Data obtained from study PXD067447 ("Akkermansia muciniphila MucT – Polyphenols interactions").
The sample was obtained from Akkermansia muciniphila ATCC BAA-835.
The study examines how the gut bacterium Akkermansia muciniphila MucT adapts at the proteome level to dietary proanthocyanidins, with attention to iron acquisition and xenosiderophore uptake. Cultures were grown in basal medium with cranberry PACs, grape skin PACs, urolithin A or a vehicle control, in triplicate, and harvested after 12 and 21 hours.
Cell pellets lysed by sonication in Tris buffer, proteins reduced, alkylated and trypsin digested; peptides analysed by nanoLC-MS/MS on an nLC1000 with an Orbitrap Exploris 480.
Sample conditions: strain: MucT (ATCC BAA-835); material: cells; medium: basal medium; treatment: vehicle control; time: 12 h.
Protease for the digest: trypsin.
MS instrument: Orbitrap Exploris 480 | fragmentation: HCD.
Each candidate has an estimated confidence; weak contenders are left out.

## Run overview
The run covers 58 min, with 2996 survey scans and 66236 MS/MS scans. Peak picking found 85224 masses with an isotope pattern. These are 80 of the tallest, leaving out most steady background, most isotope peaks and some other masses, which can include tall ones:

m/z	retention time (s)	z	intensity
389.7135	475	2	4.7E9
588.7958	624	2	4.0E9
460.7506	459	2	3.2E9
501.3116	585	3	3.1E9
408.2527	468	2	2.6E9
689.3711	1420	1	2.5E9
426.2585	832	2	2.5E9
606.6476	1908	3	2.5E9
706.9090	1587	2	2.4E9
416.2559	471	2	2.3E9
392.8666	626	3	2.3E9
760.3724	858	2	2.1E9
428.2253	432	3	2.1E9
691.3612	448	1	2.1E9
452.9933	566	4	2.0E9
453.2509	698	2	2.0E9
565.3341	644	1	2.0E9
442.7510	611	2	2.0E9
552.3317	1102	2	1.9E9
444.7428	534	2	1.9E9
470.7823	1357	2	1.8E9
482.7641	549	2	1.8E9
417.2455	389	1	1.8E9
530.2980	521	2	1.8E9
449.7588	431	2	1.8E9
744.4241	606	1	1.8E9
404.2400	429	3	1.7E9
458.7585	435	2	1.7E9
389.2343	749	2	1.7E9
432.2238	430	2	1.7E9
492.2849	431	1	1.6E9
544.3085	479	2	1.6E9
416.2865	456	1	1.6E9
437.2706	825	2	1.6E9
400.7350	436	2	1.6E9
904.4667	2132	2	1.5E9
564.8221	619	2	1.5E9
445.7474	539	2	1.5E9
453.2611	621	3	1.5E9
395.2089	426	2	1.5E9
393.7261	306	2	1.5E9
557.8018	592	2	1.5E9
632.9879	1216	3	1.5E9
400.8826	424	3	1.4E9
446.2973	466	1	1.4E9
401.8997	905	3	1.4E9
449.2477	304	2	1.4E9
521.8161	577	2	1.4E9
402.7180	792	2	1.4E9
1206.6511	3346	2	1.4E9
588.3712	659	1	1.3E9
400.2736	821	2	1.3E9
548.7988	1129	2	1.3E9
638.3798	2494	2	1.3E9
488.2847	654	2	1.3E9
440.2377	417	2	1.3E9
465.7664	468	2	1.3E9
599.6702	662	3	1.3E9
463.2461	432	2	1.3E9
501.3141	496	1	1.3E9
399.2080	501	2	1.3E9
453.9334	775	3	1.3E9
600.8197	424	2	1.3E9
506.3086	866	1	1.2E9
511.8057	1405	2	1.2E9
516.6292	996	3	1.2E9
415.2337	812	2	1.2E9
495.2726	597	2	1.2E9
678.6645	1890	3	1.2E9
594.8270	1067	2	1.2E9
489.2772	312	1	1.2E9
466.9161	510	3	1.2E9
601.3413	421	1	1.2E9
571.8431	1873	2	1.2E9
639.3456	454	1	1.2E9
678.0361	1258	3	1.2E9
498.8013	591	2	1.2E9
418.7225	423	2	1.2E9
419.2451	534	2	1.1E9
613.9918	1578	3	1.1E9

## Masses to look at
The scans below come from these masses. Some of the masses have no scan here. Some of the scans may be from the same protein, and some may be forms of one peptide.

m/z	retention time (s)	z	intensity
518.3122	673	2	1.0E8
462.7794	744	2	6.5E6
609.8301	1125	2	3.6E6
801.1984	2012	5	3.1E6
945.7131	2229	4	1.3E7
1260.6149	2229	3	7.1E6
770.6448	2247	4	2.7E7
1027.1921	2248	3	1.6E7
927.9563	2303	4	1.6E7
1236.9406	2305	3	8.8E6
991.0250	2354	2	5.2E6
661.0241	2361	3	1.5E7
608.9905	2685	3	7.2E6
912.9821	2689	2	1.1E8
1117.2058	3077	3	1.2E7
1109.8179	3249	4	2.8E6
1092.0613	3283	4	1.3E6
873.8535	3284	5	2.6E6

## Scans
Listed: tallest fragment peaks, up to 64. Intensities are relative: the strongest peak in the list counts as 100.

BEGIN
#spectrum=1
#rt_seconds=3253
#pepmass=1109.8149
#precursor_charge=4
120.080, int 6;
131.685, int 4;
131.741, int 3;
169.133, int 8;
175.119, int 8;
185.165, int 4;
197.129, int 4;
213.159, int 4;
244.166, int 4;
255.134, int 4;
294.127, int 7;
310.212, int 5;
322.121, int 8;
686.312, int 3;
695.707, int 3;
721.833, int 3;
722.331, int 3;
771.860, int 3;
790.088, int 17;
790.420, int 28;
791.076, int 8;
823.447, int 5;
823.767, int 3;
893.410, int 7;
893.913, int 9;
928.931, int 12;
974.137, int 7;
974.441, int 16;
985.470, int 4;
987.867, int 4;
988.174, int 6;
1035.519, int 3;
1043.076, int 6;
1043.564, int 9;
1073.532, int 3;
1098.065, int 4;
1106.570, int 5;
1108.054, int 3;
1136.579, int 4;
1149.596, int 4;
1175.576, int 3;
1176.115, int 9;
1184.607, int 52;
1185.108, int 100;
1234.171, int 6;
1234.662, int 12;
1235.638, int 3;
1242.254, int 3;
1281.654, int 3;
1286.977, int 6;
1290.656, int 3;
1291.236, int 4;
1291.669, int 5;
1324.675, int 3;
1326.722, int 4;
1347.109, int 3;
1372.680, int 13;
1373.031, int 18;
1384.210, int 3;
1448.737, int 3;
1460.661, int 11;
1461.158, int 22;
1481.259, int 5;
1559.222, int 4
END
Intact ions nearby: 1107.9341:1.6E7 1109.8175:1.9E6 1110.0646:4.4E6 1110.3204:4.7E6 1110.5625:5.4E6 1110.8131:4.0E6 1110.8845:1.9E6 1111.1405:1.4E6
Best match: FC[Propionamide]GSLGDQIHEIAVEDALVPGEPFWSNYVRGVLANLHRR, probability 0.40
Annotation: Imm-F = 120.080, y1+ = 175.119, a2+ = 294.127, LVP internal = 310.212, b2+ = 322.121, b12++ = 686.312, y17+++ = 695.707, b13++ = 721.833, b13++ M+1 = 722.331, y20+++ = 790.088, y20+++ M+1 = 790.420, b16++ = 893.410, b16++ M+1 = 893.913, b17++ = 928.931, b9-H2O+ = 974.441, b18++ = 985.470, y17++ = 1043.076, y20-NH3++ = 1176.115, y20++ = 1184.607, y20++ M+1 = 1185.108, y21++ = 1234.171, y21++ M+1 = 1234.662

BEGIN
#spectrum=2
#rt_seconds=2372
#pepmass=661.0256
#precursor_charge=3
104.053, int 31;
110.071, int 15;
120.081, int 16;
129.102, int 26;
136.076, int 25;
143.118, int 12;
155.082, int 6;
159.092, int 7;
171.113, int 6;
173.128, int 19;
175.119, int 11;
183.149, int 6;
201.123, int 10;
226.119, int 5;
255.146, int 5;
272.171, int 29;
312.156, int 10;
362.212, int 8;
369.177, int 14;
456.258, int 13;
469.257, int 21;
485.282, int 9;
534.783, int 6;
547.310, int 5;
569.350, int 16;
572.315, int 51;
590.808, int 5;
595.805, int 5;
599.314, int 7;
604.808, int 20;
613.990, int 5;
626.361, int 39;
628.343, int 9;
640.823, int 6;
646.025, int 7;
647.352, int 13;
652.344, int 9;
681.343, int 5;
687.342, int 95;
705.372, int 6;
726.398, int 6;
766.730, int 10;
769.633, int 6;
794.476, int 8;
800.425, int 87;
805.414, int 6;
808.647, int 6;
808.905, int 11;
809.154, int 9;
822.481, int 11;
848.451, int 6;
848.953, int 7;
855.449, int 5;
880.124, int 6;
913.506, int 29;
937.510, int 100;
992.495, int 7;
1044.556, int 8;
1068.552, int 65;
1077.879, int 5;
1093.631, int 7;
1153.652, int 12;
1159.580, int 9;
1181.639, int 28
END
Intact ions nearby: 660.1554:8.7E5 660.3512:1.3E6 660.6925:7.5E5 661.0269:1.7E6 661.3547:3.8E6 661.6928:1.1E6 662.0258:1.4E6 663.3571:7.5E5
Best match: RGIEIGPVDMLIDSNVPR, probability 0.99
Annotation: Imm-M = 104.053, GI-CO internal = 143.118, GP internal = 155.082, GI internal = 171.113, y1+ = 175.119, y2-NH3+ = 255.146, y2+ = 272.171, PVD internal = 312.156, b7++ = 362.212, GPVD internal = 369.177, b4+ = 456.258, b9++ = 469.257, y4+ = 485.282, b10++ = 534.783, y5+ = 572.315, b6+ = 626.361, y6+ = 687.342, b13++ = 705.372, y7+ = 800.425, b8+ = 822.481, b16++ = 855.449, y8+ = 913.506, b9+ = 937.510, y9+ = 1044.556, b10+ = 1068.552, y10+ = 1159.580, b11+ = 1181.639

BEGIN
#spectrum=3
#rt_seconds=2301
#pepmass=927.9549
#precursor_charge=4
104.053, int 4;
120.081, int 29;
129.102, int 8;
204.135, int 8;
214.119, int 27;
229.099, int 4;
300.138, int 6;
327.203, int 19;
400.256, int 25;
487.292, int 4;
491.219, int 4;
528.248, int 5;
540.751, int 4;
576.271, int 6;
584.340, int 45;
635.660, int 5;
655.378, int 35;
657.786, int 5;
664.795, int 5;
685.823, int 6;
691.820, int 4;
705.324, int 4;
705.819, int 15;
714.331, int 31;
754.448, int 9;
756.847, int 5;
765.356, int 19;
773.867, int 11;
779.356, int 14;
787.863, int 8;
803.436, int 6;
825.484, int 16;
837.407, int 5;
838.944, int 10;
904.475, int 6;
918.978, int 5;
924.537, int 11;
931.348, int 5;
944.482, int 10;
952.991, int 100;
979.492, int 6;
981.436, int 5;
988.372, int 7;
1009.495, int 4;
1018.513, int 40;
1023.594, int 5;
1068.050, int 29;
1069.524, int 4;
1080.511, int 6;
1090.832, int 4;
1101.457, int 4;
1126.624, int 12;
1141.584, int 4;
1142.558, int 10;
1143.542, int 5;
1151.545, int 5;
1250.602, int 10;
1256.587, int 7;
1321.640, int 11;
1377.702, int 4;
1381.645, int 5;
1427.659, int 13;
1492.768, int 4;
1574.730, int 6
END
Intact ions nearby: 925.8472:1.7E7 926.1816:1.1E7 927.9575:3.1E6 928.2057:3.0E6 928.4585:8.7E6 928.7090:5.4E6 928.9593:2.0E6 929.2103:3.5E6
Best match: VNLIGEHTDYNNGFVMPMALDNHCVVAVAPSPVGK, probability 0.99
Annotation: Imm-M = 104.053, Imm-F = 120.081, y1-H2O+ = 129.102, y2+ = 204.135, b2+ = 214.119, MP internal = 229.099, PMA internal = 300.138, b3+ = 327.203, y4+ = 400.256, y5+ = 487.292, PMALD internal = 528.248, y6+ = 584.340, y19+++ = 635.660, y7+ = 655.378, b12++ = 685.823, b13-H2O++ = 705.324, b13-NH3++ = 705.819, b13++ = 714.331, y8+ = 754.448, b14-NH3++ = 779.356, b14++ = 787.863, y16++ = 803.436, y9+ = 825.484, b15++ = 837.407, y17++ = 838.944, y18++ = 904.475, y10+ = 924.537, y19-NH3++ = 944.482, y19++ = 952.991, b9+ = 979.492, y20-H2O++ = 1009.495, y20++ = 1018.513, y21++ = 1068.050, y12+ = 1126.624, y22++ = 1141.584, b10+ = 1142.558, b11+ = 1256.587, b13+ = 1427.659, y15+ = 1492.768, b14+ = 1574.730

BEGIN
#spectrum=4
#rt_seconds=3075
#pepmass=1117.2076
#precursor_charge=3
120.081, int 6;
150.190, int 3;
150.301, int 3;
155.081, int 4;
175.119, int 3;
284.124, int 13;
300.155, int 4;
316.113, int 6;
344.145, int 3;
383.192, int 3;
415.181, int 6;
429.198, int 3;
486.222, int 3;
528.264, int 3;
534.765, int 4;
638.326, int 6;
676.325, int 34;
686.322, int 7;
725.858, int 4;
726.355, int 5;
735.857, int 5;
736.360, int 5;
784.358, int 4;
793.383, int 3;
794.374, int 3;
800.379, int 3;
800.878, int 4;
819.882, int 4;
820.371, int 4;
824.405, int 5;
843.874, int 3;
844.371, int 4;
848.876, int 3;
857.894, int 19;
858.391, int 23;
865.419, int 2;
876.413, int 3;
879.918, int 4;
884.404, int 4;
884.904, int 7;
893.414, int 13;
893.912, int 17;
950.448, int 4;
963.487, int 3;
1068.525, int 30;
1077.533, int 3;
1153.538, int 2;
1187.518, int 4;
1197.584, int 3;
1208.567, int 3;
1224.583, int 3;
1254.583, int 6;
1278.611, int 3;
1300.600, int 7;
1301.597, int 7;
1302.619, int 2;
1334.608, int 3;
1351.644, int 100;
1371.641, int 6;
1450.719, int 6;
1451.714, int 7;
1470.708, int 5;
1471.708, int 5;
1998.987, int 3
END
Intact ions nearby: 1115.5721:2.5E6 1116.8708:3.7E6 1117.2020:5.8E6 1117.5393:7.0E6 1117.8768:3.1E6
Best match: FCGSLGDQIHEIAVEDALVPGEPFWSNYVR picked at isotope +1, probability 0.99
Annotation: Imm-F = 120.081, PG internal = 155.081, y1+ = 175.119, PGE internal = 284.124, AVE internal = 300.155, EDA internal = 316.113, VED internal = 344.145, VPGE internal = 383.192, AVED internal = 415.181, EDAL internal = 429.198, y8++ = 534.765, y5+ = 638.326, y11++ = 676.325, b13++ = 686.322, y12++ = 725.858, y12++ M+1 = 726.355, b14++ = 735.857, b14++ M+1 = 736.360, b15++ = 800.379, b15++ M+1 = 800.878, y6+ = 824.405, b16-H2O++ = 848.876, b16++ = 857.894, b16++ M+1 = 858.391, b17-H2O++ = 884.404, b17-NH3++ = 884.904, b17++ = 893.414, b17++ M+1 = 893.912, y8+ = 1068.525, b11+ = 1187.518, y9+ = 1197.584, y10+ = 1254.583, b12+ = 1300.600, b12+ M+1 = 1301.597, y11-NH3+ = 1334.608, y11+ = 1351.644, b13+ = 1371.641, y12+ = 1450.719, y12+ M+1 = 1451.714, b14+ = 1470.708, b14+ M+1 = 1471.708

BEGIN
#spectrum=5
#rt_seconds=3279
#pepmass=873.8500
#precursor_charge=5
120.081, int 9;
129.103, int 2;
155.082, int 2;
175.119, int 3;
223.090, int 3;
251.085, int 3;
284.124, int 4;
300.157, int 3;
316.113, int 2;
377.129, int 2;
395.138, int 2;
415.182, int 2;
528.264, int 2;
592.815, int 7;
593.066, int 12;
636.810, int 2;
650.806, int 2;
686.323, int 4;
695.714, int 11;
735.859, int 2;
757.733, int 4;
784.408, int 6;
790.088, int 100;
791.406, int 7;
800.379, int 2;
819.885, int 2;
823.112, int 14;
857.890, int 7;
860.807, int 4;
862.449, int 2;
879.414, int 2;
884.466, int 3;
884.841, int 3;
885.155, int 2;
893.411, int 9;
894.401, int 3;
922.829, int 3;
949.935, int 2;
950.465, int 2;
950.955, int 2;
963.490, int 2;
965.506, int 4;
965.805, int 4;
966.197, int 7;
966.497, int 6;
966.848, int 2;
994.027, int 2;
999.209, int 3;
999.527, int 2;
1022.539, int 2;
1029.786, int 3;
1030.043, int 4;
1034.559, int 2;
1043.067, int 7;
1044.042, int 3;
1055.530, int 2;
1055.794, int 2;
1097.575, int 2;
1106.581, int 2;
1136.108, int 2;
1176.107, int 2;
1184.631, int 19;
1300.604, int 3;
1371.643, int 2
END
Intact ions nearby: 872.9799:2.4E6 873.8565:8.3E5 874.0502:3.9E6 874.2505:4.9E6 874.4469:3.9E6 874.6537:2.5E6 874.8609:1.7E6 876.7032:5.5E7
Best match: FCGSLGDQIHEIAVEDALVPGEPFWSNYVRGVLANLHRR, probability 0.90
Annotation: Imm-F = 120.081, PG internal = 155.082, y1+ = 175.119, a2+ = 223.090, b2+ = 251.085, PGE internal = 284.124, AVE internal = 300.157, EDA internal = 316.113, b4-H2O+ = 377.129, b4+ = 395.138, AVED internal = 415.182, b12++ = 650.806, b13++ = 686.323, y17+++ = 695.714, b14++ = 735.859, y19+++ = 757.733, y20+++ = 790.088, b15++ = 800.379, y21+++ = 823.112, b16++ = 857.890, y22+++ = 860.807, b17++ = 893.411, y24+++ = 922.829, y27+++ = 1022.539, y17-NH3++ = 1034.559, y17++ = 1043.067, y19++ = 1136.108, y20-NH3++ = 1176.107, y20++ = 1184.631, b12+ = 1300.604, b13+ = 1371.643

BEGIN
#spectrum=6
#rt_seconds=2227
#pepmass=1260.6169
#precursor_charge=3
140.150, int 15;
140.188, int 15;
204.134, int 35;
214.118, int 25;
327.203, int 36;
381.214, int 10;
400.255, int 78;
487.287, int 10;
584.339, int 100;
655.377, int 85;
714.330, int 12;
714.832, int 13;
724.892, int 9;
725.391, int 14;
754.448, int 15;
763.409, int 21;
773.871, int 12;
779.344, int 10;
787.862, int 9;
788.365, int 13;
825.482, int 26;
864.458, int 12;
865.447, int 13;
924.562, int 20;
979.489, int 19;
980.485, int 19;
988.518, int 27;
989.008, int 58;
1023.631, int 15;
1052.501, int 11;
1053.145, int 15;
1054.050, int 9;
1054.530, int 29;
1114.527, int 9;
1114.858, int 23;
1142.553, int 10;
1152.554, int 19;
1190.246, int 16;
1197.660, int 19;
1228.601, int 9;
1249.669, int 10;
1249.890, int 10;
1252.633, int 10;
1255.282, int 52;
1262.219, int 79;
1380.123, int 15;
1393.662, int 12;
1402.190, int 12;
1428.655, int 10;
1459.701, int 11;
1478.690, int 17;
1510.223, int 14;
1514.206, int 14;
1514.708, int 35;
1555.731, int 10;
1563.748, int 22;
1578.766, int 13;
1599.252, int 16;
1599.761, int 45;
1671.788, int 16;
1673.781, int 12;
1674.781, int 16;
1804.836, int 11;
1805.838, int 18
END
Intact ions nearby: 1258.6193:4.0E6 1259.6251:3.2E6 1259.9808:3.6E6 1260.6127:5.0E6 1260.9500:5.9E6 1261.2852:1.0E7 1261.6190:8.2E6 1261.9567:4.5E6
Compared with scan 3, the neutral mass is about 71.04 Da heavier. The peaks in common include scan 3's b14++, y2+, y4+, y5+, y6+, y7+, y8+ and y9+. Moved by the same mass, divided by the ion's charge: scan 3's y12+ to 1197.660, y19++ to 988.518.
Best match: VNLIGEHTDYNNGFVMPMALDNHC[Propionamide]VVAVAPSPVGK, probability 0.90
Annotation: y2+ = 204.134, b2+ = 214.118, b3+ = 327.203, PSPV internal = 381.214, y4+ = 400.255, y5+ = 487.287, y6+ = 584.339, y7+ = 655.377, b13++ = 714.330, b13++ M+1 = 714.832, y14++ = 724.892, y14++ M+1 = 725.391, y8+ = 754.448, b7+ = 763.409, b14-NH3++ = 779.344, b14++ = 787.862, b14++ M+1 = 788.365, y9+ = 825.482, b8+ = 864.458, y17-H2O++ = 865.447, y10+ = 924.562, b9+ = 979.489, b9+ M+1 = 980.485, y19++ = 988.518, y11+ = 1023.631, b19++ = 1052.501, b10+ = 1142.553, y12+ = 1197.660, b25++ = 1428.655, b15+ = 1673.781, b15+ M+1 = 1674.781, b16+ = 1804.836, b16+ M+1 = 1805.838

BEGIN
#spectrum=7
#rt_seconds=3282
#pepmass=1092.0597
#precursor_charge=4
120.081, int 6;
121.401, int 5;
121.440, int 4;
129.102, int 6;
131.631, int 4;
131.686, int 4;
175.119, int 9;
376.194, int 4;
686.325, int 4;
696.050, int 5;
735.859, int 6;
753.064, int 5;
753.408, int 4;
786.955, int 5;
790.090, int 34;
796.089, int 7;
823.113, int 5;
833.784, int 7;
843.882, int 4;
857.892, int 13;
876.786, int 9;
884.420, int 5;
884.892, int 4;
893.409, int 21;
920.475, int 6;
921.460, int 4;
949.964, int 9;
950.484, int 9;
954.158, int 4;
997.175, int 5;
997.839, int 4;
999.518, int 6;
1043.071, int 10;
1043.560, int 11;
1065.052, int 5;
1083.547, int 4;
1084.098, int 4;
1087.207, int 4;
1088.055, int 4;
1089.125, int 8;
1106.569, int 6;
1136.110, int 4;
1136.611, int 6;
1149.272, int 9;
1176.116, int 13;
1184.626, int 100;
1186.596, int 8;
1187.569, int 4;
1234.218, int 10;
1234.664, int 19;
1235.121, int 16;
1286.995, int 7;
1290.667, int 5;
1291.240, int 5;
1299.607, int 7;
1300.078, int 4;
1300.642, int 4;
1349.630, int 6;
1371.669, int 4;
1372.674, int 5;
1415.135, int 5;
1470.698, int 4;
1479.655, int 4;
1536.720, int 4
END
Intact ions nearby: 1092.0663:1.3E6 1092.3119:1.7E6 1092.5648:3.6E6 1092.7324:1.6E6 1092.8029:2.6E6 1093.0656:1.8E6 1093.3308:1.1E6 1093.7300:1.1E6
The same neutral mass as scan 5, at another charge and at about the same time. Shared peaks include that scan's b16++, b17++, y1+, y17++, y19++, y20++, y20+++ and y21+++.
Best match: FCGSLGDQIHEIAVEDALVPGEPFWSNYVRGVLANLHRR, probability 0.60
Annotation: Imm-F = 120.081, y1+ = 175.119, b13++ = 686.325, b14++ = 735.859, y20+++ = 790.090, y21+++ = 823.113, b16++ = 857.892, b17-H2O++ = 884.420, b17-NH3++ = 884.892, b17++ = 893.409, b18++ = 949.964, y17++ = 1043.071, y19++ = 1136.110, y19++ M+1 = 1136.611, y20-NH3++ = 1176.116, y20++ = 1184.626, b14+ = 1470.698

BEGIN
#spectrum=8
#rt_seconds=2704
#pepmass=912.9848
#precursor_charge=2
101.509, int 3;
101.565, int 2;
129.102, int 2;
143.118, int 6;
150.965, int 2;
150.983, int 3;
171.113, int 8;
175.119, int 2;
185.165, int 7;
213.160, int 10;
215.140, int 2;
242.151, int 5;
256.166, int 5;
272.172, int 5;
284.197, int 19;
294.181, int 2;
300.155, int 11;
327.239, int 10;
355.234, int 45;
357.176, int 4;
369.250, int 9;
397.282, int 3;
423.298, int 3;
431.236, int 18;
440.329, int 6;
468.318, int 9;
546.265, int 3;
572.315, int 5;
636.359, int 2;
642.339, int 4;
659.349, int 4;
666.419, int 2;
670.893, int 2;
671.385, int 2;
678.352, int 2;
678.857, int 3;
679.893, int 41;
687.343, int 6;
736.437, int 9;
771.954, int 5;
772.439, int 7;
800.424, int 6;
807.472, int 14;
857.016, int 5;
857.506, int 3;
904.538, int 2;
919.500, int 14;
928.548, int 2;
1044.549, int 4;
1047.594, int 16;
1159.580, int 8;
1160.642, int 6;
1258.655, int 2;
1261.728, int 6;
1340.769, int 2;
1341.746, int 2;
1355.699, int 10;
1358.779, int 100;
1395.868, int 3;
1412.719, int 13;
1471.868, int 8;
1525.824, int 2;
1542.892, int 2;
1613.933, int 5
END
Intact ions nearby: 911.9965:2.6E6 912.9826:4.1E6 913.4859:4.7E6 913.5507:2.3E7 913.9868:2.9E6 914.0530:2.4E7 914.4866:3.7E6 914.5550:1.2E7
Against scan 2, this peptide measures about 156.10 Da lighter. Shared peaks include scan 2's y1+, y2+, y5+, y6+, y7+, y9+ and y10+. Moved by the same mass: scan 2's b4+ to 300.155 (b3+ here).
Best match: GIEIGPVDMLIDSNVPR, probability 0.99
Annotation: a2+ = 143.118, b2+ = 171.113, y1+ = 175.119, y2+ = 272.172, b3+ = 300.155, y5+ = 572.315, y12++ = 678.352, y12++ M+1 = 678.857, y6+ = 687.343, y7+ = 800.424, y9+ = 1044.549, y10+ = 1159.580, y11+ = 1258.655, y12+ = 1355.699, y13+ = 1412.719
Likely co-fragmented peptide: IVAALPTIKFLLDQGAR (2+), giving b2+ = 213.160, b3+ = 284.197, b4+ = 355.234, y4+ = 431.236, b5+ = 468.318, y5+ = 546.265, y6+ = 659.349, b7+ = 666.419, y8+ = 919.500, y9+ = 1047.594, y11+ = 1261.728, y12+ = 1358.779, b13+ = 1395.868, y13+ = 1471.868, y14+ = 1542.892, y15+ = 1613.933

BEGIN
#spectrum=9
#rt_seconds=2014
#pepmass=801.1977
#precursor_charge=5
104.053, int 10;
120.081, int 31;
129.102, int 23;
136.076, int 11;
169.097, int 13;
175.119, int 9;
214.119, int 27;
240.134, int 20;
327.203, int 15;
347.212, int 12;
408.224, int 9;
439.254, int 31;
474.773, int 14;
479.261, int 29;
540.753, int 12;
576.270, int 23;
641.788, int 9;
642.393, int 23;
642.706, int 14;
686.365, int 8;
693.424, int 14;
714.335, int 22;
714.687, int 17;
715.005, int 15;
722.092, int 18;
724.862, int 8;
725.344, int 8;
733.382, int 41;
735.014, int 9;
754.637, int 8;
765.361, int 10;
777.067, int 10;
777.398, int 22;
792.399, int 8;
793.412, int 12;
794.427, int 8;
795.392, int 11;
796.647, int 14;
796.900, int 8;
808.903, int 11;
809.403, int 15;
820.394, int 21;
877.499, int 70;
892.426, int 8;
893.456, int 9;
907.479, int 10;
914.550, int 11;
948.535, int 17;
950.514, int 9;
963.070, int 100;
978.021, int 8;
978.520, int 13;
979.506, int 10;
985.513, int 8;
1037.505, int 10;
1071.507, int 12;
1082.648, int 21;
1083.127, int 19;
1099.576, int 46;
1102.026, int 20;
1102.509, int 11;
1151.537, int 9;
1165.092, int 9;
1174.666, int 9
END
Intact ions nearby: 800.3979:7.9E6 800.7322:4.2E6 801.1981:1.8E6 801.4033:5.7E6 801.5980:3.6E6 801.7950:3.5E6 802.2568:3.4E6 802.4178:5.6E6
Relative to scan 3, this peptide measures about 293.16 Da heavier. Shared peaks include scan 3's b2+, b3+ and b13++. Shifted by that mass, divided by the ion's charge: that scan's y4+ to 693.424 (y6+ here), y6+ to 877.499 (y8+ here), y7+ to 948.535 (y9+ here), y17++ to 985.513 (y19++ here), y19++ to 1099.576 (y21++ here).
Best match: VNLIGEHTDYNNGFVMPMALDNHCVVAVAPSPVGKHR, probability 0.90
Annotation: Imm-M = 104.053, Imm-F = 120.081, Imm-Y = 136.076, y1+ = 175.119, b2+ = 214.119, b3+ = 327.203, y6++ = 347.212, y8++ = 439.254, y9++ = 474.773, y6+ = 693.424, b13++ = 714.335, y21+++ = 733.382, y22+++ = 777.067, y22+++ M+1 = 777.398, y8+ = 877.499, y17++ = 893.456, y9+ = 948.535, y19++ = 985.513, y21++ = 1099.576, y22++ = 1165.092

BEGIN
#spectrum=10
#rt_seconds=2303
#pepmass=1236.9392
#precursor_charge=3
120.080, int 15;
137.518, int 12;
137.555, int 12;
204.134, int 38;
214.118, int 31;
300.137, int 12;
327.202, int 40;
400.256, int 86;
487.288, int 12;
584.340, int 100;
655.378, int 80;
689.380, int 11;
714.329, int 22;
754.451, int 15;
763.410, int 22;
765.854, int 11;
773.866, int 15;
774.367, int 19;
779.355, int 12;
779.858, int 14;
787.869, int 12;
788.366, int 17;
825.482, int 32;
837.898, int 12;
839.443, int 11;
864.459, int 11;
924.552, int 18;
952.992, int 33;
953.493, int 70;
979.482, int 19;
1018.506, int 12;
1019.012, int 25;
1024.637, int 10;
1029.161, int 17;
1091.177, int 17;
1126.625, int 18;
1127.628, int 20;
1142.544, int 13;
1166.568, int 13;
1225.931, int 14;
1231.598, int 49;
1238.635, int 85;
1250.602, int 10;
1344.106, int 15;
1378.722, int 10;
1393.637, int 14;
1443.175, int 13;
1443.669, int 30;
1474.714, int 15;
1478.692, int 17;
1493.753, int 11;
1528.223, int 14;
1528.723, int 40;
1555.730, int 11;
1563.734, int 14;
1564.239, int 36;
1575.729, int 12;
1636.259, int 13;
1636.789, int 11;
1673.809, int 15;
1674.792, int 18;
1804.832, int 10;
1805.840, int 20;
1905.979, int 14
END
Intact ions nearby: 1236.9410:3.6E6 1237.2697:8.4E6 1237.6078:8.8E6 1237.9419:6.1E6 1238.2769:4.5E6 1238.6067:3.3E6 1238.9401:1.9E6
Same neutral mass as scan 3, in a different charge state and at about the same time. The peaks in common include scan 3's y6+, y7+, y8+, y9+, y10+, y12+, y19++ and y20++.
Best match: VNLIGEHTDYNNGFVMPMALDNHCVVAVAPSPVGK, probability 0.99
Annotation: Imm-F = 120.080, y2+ = 204.134, b2+ = 214.118, PMA internal = 300.137, b3+ = 327.202, y4+ = 400.256, y5+ = 487.288, y6+ = 584.340, y7+ = 655.378, b13++ = 714.329, y8+ = 754.451, b7+ = 763.410, b14-NH3++ = 779.355, b14-NH3++ M+1 = 779.858, b14++ = 787.869, b14++ M+1 = 788.366, y9+ = 825.482, b8+ = 864.459, y10+ = 924.552, y19++ = 952.992, y19++ M+1 = 953.493, b9+ = 979.482, y20++ = 1018.506, y20++ M+1 = 1019.012, y12+ = 1126.625, y12+ M+1 = 1127.628, b10+ = 1142.544, b15+ = 1673.809, b16+ = 1804.832, b16+ M+1 = 1805.840

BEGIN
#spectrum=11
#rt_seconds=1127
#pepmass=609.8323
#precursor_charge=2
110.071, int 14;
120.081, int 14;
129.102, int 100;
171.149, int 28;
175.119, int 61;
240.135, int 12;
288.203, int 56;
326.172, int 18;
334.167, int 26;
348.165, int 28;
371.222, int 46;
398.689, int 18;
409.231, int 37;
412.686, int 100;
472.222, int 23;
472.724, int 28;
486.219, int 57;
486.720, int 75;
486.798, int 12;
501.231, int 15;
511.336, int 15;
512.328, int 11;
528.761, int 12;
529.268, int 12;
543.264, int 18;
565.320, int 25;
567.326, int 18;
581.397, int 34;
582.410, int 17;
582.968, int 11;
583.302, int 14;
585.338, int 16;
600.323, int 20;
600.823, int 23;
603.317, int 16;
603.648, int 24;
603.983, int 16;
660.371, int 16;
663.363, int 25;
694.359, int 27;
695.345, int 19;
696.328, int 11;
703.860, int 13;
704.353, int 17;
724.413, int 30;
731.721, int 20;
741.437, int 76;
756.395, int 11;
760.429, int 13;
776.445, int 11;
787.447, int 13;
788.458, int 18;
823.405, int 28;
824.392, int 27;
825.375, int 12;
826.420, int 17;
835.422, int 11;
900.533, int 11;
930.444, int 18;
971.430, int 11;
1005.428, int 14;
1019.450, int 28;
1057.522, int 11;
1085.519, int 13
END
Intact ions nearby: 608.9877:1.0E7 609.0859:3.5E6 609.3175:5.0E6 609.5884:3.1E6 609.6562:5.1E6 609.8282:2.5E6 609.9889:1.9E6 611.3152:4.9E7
Best match: MDLVQREISK, probability 0.60
Annotation: y1-H2O+ = 129.102, y8++ = 486.798, parent-H2O++ = 600.823, y6+ = 760.429
Likely co-fragmented peptide: KIASRPYIVPLDEKEEGVPHR (4+), giving y1+ = 175.119, y3+ = 409.231, y5+ = 565.320, y6+ = 694.359, y7+ = 823.405

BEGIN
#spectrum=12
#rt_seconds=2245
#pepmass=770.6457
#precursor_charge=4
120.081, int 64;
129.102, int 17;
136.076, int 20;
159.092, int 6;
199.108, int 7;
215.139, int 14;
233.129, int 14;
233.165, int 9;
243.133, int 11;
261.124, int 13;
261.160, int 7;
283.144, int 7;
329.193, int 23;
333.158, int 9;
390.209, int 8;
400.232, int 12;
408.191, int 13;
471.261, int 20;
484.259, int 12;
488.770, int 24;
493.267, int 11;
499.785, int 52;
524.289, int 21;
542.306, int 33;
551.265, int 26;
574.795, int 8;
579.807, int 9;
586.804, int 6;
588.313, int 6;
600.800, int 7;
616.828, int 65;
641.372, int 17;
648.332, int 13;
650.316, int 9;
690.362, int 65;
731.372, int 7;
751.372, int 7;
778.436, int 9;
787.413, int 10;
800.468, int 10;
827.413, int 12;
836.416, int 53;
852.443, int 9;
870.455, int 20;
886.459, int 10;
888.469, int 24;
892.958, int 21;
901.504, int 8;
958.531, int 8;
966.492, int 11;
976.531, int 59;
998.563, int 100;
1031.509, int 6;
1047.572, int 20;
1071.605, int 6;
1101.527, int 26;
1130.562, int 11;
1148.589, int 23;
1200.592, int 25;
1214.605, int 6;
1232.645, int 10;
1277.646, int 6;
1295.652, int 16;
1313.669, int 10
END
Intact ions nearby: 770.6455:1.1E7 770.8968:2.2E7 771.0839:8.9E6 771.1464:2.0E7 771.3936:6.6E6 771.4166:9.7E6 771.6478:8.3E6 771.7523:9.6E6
Best match: EISKETVTPYFIEYFGQAPTHVAAAPGR, probability 0.99
Annotation: Imm-F = 120.081, Imm-Y = 136.076, TP internal = 199.108, a2+ = 215.139, PY-CO internal = 233.129, FI-CO internal = 233.165, b2+ = 243.133, PY internal = 261.124, FI internal = 261.160, y3+ = 329.193, FGQ internal = 333.158, y4+ = 400.232, PYF internal = 408.191, y5+ = 471.261, b9-H2O++ = 484.259, y10++ = 488.770, b9++ = 493.267, y11++ = 524.289, y6+ = 542.306, b10++ = 574.795, y12-NH3++ = 579.807, y12++ = 588.313, y13++ = 616.828, y7+ = 641.372, b11++ = 648.332, PYFIE internal = 650.316, y14++ = 690.362, y20+++ = 731.372, y8+ = 778.436, b7+ = 787.413, y16-H2O++ = 827.413, y16++ = 836.416, b8-H2O+ = 870.455, b8+ = 888.469, y17++ = 892.958, y10-H2O+ = 958.531, y18++ = 966.492, y10+ = 976.531, y11+ = 1047.572, b10-H2O+ = 1130.562, b10+ = 1148.589, y13+ = 1232.645, b11-H2O+ = 1277.646, b11+ = 1295.652
Likely co-fragmented peptide: LGDNVKMEVDVIPTGNLLIDR (3+), giving y7+ = 800.468, y8+ = 901.504, y9+ = 998.563, b10+ = 1101.527, b11+ = 1200.592, b12+ = 1313.669

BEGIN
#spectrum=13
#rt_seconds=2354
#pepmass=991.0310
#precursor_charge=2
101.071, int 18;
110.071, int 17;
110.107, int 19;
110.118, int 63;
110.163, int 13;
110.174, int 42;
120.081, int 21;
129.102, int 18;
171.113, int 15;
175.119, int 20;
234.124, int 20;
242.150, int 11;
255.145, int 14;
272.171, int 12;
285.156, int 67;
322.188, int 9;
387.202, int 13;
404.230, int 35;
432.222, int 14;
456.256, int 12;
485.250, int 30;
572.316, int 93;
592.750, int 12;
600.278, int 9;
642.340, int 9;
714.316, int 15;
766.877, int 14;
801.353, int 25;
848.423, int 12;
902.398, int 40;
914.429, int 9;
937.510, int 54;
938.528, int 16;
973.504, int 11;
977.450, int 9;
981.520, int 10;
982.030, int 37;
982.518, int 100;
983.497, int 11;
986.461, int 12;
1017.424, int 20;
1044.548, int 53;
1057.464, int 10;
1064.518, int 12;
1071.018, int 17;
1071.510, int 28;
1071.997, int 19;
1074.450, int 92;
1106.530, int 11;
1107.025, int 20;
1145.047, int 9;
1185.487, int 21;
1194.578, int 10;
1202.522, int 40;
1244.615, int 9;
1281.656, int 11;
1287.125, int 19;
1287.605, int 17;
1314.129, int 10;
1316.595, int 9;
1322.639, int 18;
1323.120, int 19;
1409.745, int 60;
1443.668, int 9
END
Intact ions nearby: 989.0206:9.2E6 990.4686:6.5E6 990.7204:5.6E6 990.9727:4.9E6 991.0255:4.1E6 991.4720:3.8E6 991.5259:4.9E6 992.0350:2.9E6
Same neutral mass as scan 2, in a different charge state and at about the same time. The peaks in common include that scan's b4+, b9+, y1+, y2+, y5+ and y9+.
Best match: RGIEIGPVDMLIDSNVPR, probability 0.90
Annotation: y1+ = 175.119, y2-NH3+ = 255.145, y2+ = 272.171, b4+ = 456.256, y5+ = 572.316, b9+ = 937.510, parent-H2O++ = 982.030, parent-NH3++ = 982.518, y9+ = 1044.548, b13+ = 1409.745
Likely co-fragmented peptide: LGNFPDDITADRVVAQHNYMSGLGALQGDTSNDYFR (4+), giving b2+ = 171.113, b3+ = 285.156, y2+ = 322.188, b4+ = 432.222, y3+ = 485.250, y4+ = 600.278, y5+ = 714.316, y6+ = 801.353, y7+ = 902.398, y8+ = 1017.424, y9+ = 1074.450

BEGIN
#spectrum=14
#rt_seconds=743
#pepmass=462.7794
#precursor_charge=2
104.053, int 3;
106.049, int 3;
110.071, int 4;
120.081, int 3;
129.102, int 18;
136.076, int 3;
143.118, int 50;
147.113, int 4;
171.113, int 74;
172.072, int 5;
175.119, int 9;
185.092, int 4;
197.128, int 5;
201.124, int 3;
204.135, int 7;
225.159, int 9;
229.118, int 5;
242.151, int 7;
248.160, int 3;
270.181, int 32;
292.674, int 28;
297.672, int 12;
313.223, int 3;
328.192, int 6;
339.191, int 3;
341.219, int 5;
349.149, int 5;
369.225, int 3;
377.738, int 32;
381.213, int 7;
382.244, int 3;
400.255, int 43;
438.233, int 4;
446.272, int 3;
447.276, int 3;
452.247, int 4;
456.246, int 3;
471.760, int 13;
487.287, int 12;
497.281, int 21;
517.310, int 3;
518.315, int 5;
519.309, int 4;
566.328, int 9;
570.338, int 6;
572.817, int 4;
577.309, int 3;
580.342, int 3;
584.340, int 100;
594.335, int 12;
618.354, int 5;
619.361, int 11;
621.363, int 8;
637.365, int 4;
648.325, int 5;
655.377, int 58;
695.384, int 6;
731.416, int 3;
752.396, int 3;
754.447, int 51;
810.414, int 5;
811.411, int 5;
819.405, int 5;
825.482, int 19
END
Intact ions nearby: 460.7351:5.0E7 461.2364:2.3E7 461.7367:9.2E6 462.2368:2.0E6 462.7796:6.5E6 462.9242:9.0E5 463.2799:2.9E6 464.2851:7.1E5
Relative to scan 3, this peptide measures about 2784.25 Da lighter. The peaks in common include that scan's y2+, y4+, y5+, y6+, y7+, y8+ and y9+.
Best match: VAVAPSPVGK, probability 0.99
Annotation: y1-H2O+ = 129.102, a2+ = 143.118, y1+ = 147.113, b2+ = 171.113, PS internal = 185.092, PV internal = 197.128, y2+ = 204.135, AVA internal = 242.151, b3+ = 270.181, y6++ = 292.674, a4+ = 313.223, y7++ = 328.192, b4+ = 341.219, PSPV internal = 381.213, y4-H2O+ = 382.244, y4+ = 400.255, PSPVG internal = 438.233, y5+ = 487.287, y6-H2O+ = 566.328, y6+ = 584.340, y7-H2O+ = 637.365, y7+ = 655.377, y8+ = 754.447, y9+ = 825.482

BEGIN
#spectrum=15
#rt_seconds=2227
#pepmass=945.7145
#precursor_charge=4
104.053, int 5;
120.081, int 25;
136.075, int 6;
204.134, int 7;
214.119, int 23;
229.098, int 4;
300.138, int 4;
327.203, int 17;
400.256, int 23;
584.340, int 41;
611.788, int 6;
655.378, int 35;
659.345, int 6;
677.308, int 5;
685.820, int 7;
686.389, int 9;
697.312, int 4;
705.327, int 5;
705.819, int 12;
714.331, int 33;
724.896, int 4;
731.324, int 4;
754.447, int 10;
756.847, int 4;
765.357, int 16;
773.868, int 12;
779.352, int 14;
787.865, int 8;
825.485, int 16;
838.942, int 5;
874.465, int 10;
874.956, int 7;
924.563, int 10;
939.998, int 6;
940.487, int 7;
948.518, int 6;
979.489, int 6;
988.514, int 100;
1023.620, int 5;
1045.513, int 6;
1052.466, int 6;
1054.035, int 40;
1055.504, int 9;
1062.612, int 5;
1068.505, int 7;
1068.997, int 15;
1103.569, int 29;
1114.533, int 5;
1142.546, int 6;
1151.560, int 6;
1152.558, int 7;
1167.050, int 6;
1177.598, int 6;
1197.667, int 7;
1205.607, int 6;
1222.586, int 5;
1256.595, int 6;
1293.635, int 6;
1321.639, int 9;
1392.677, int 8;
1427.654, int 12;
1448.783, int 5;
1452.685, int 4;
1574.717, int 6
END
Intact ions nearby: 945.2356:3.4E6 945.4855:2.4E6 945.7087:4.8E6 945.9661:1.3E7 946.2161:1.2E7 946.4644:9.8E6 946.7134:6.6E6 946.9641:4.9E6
Same neutral mass as scan 6, in a different charge state and at about the same time. Recurring here: scan 6's y7+, y8+, y9+, y10+, y11+, y12+, y14++ and y19++.
Best match: VNLIGEHTDYNNGFVMPMALDNHC[Propionamide]VVAVAPSPVGK, probability 0.90
Annotation: Imm-M = 104.053, Imm-F = 120.081, Imm-Y = 136.075, y2+ = 204.134, b2+ = 214.119, PMA internal = 300.138, b3+ = 327.203, y4+ = 400.256, y6+ = 584.340, y7+ = 655.378, y19+++ = 659.345, b12-NH3++ = 677.308, b12++ = 685.820, b13-H2O++ = 705.327, b13-NH3++ = 705.819, b13++ = 714.331, y14++ = 724.896, y8+ = 754.447, b14-NH3++ = 779.352, b14++ = 787.865, y9+ = 825.485, y16++ = 838.942, y17++ = 874.465, y10+ = 924.563, b9+ = 979.489, y19++ = 988.514, y11+ = 1023.620, y20-NH3++ = 1045.513, y20++ = 1054.035, y21++ = 1103.569, b10+ = 1142.546, y12+ = 1197.667, y23++ = 1205.607, b11+ = 1256.595, y26-NH3++ = 1392.677, b13+ = 1427.654, y14+ = 1448.783, b14+ = 1574.717

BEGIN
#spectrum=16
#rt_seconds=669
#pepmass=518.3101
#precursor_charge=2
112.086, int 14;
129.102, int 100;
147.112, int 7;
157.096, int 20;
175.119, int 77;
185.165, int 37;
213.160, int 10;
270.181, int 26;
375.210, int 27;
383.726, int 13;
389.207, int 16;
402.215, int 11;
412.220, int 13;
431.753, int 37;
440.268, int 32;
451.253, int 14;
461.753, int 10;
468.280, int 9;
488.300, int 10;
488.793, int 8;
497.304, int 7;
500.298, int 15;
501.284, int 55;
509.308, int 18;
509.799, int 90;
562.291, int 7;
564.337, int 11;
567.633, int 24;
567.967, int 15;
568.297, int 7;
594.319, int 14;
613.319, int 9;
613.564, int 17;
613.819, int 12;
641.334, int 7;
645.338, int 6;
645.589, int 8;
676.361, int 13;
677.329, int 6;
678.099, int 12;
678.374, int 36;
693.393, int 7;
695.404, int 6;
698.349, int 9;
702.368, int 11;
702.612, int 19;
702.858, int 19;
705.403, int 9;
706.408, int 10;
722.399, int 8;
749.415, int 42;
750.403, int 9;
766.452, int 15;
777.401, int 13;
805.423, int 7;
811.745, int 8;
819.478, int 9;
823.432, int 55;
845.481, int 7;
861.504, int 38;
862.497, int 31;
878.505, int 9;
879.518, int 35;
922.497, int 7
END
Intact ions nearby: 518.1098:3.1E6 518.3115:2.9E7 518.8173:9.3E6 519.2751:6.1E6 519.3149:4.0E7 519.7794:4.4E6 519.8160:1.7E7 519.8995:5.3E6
Best match: GVLANLHRR, probability 0.90
Annotation: Imm-R-NH3 = 112.086, a2+ = 129.102, b2+ = 157.096, y1+ = 175.119, VL-CO internal = 185.165, VL internal = 213.160, b3+ = 270.181, y6-NH3++ = 375.210, y6++ = 383.726, y7-NH3++ = 431.753, y7++ = 440.268, y3-NH3+ = 451.253, y3+ = 468.280, parent-H2O++ = 509.308, parent-NH3++ = 509.799, y4-NH3+ = 564.337, y5-NH3+ = 678.374, y5+ = 695.404, b7+ = 705.403, y6-NH3+ = 749.415, y6+ = 766.452, b8+ = 861.504, y7-NH3+ = 862.497, y7+ = 879.518

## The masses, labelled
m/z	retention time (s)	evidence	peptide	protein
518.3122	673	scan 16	GVLANLHRR	Galactokinase (B2UQR6)
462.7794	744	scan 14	VAVAPSPVGK	Galactokinase (B2UQR6)
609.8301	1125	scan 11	MDLVQREISK (uncertain)	Galactokinase (B2UQR6), if the peptide is right
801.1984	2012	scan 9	VNLIGEHTDYNNGFVMPMALDNHCVVAVAPSPVGKHR	Galactokinase (B2UQR6)
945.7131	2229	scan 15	VNLIGEHTDYNNGFVMPMALDNHC[Propionamide]VVAVAPSPVGK	Galactokinase (B2UQR6)
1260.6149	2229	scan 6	VNLIGEHTDYNNGFVMPMALDNHC[Propionamide]VVAVAPSPVGK	Galactokinase (B2UQR6)
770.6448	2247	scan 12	EISKETVTPYFIEYFGQAPTHVAAAPGR	Galactokinase (B2UQR6)
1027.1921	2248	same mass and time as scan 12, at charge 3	EISKETVTPYFIEYFGQAPTHVAAAPGR	Galactokinase (B2UQR6)
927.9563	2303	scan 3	VNLIGEHTDYNNGFVMPMALDNHCVVAVAPSPVGK	Galactokinase (B2UQR6)
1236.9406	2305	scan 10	VNLIGEHTDYNNGFVMPMALDNHCVVAVAPSPVGK	Galactokinase (B2UQR6)
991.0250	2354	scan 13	RGIEIGPVDMLIDSNVPR	Galactokinase (B2UQR6)
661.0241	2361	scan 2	RGIEIGPVDMLIDSNVPR	Galactokinase (B2UQR6)
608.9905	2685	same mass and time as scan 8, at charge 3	GIEIGPVDMLIDSNVPR	Galactokinase (B2UQR6)
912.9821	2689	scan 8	GIEIGPVDMLIDSNVPR	Galactokinase (B2UQR6)
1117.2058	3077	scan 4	FCGSLGDQIHEIAVEDALVPGEPFWSNYVR picked at isotope +1	Galactokinase (B2UQR6)
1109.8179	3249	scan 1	FC[Propionamide]GSLGDQIHEIAVEDALVPGEPFWSNYVRGVLANLHRR (only a guess)	Galactokinase (B2UQR6), if the peptide is right
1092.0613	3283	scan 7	FCGSLGDQIHEIAVEDALVPGEPFWSNYVRGVLANLHRR (uncertain)	Galactokinase (B2UQR6), if the peptide is right
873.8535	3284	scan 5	FCGSLGDQIHEIAVEDALVPGEPFWSNYVRGVLANLHRR	Galactokinase (B2UQR6)

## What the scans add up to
- Scans 2, 3, 4, 5, 6, 8, 9, 10, 12, 13, 14, 15 and 16: 9 peptides of Galactokinase (Amuc_0969, B2UQR6). These scans cover residues 7-127 of its 392 residues. Scans 1, 7 and 11 may belong here too.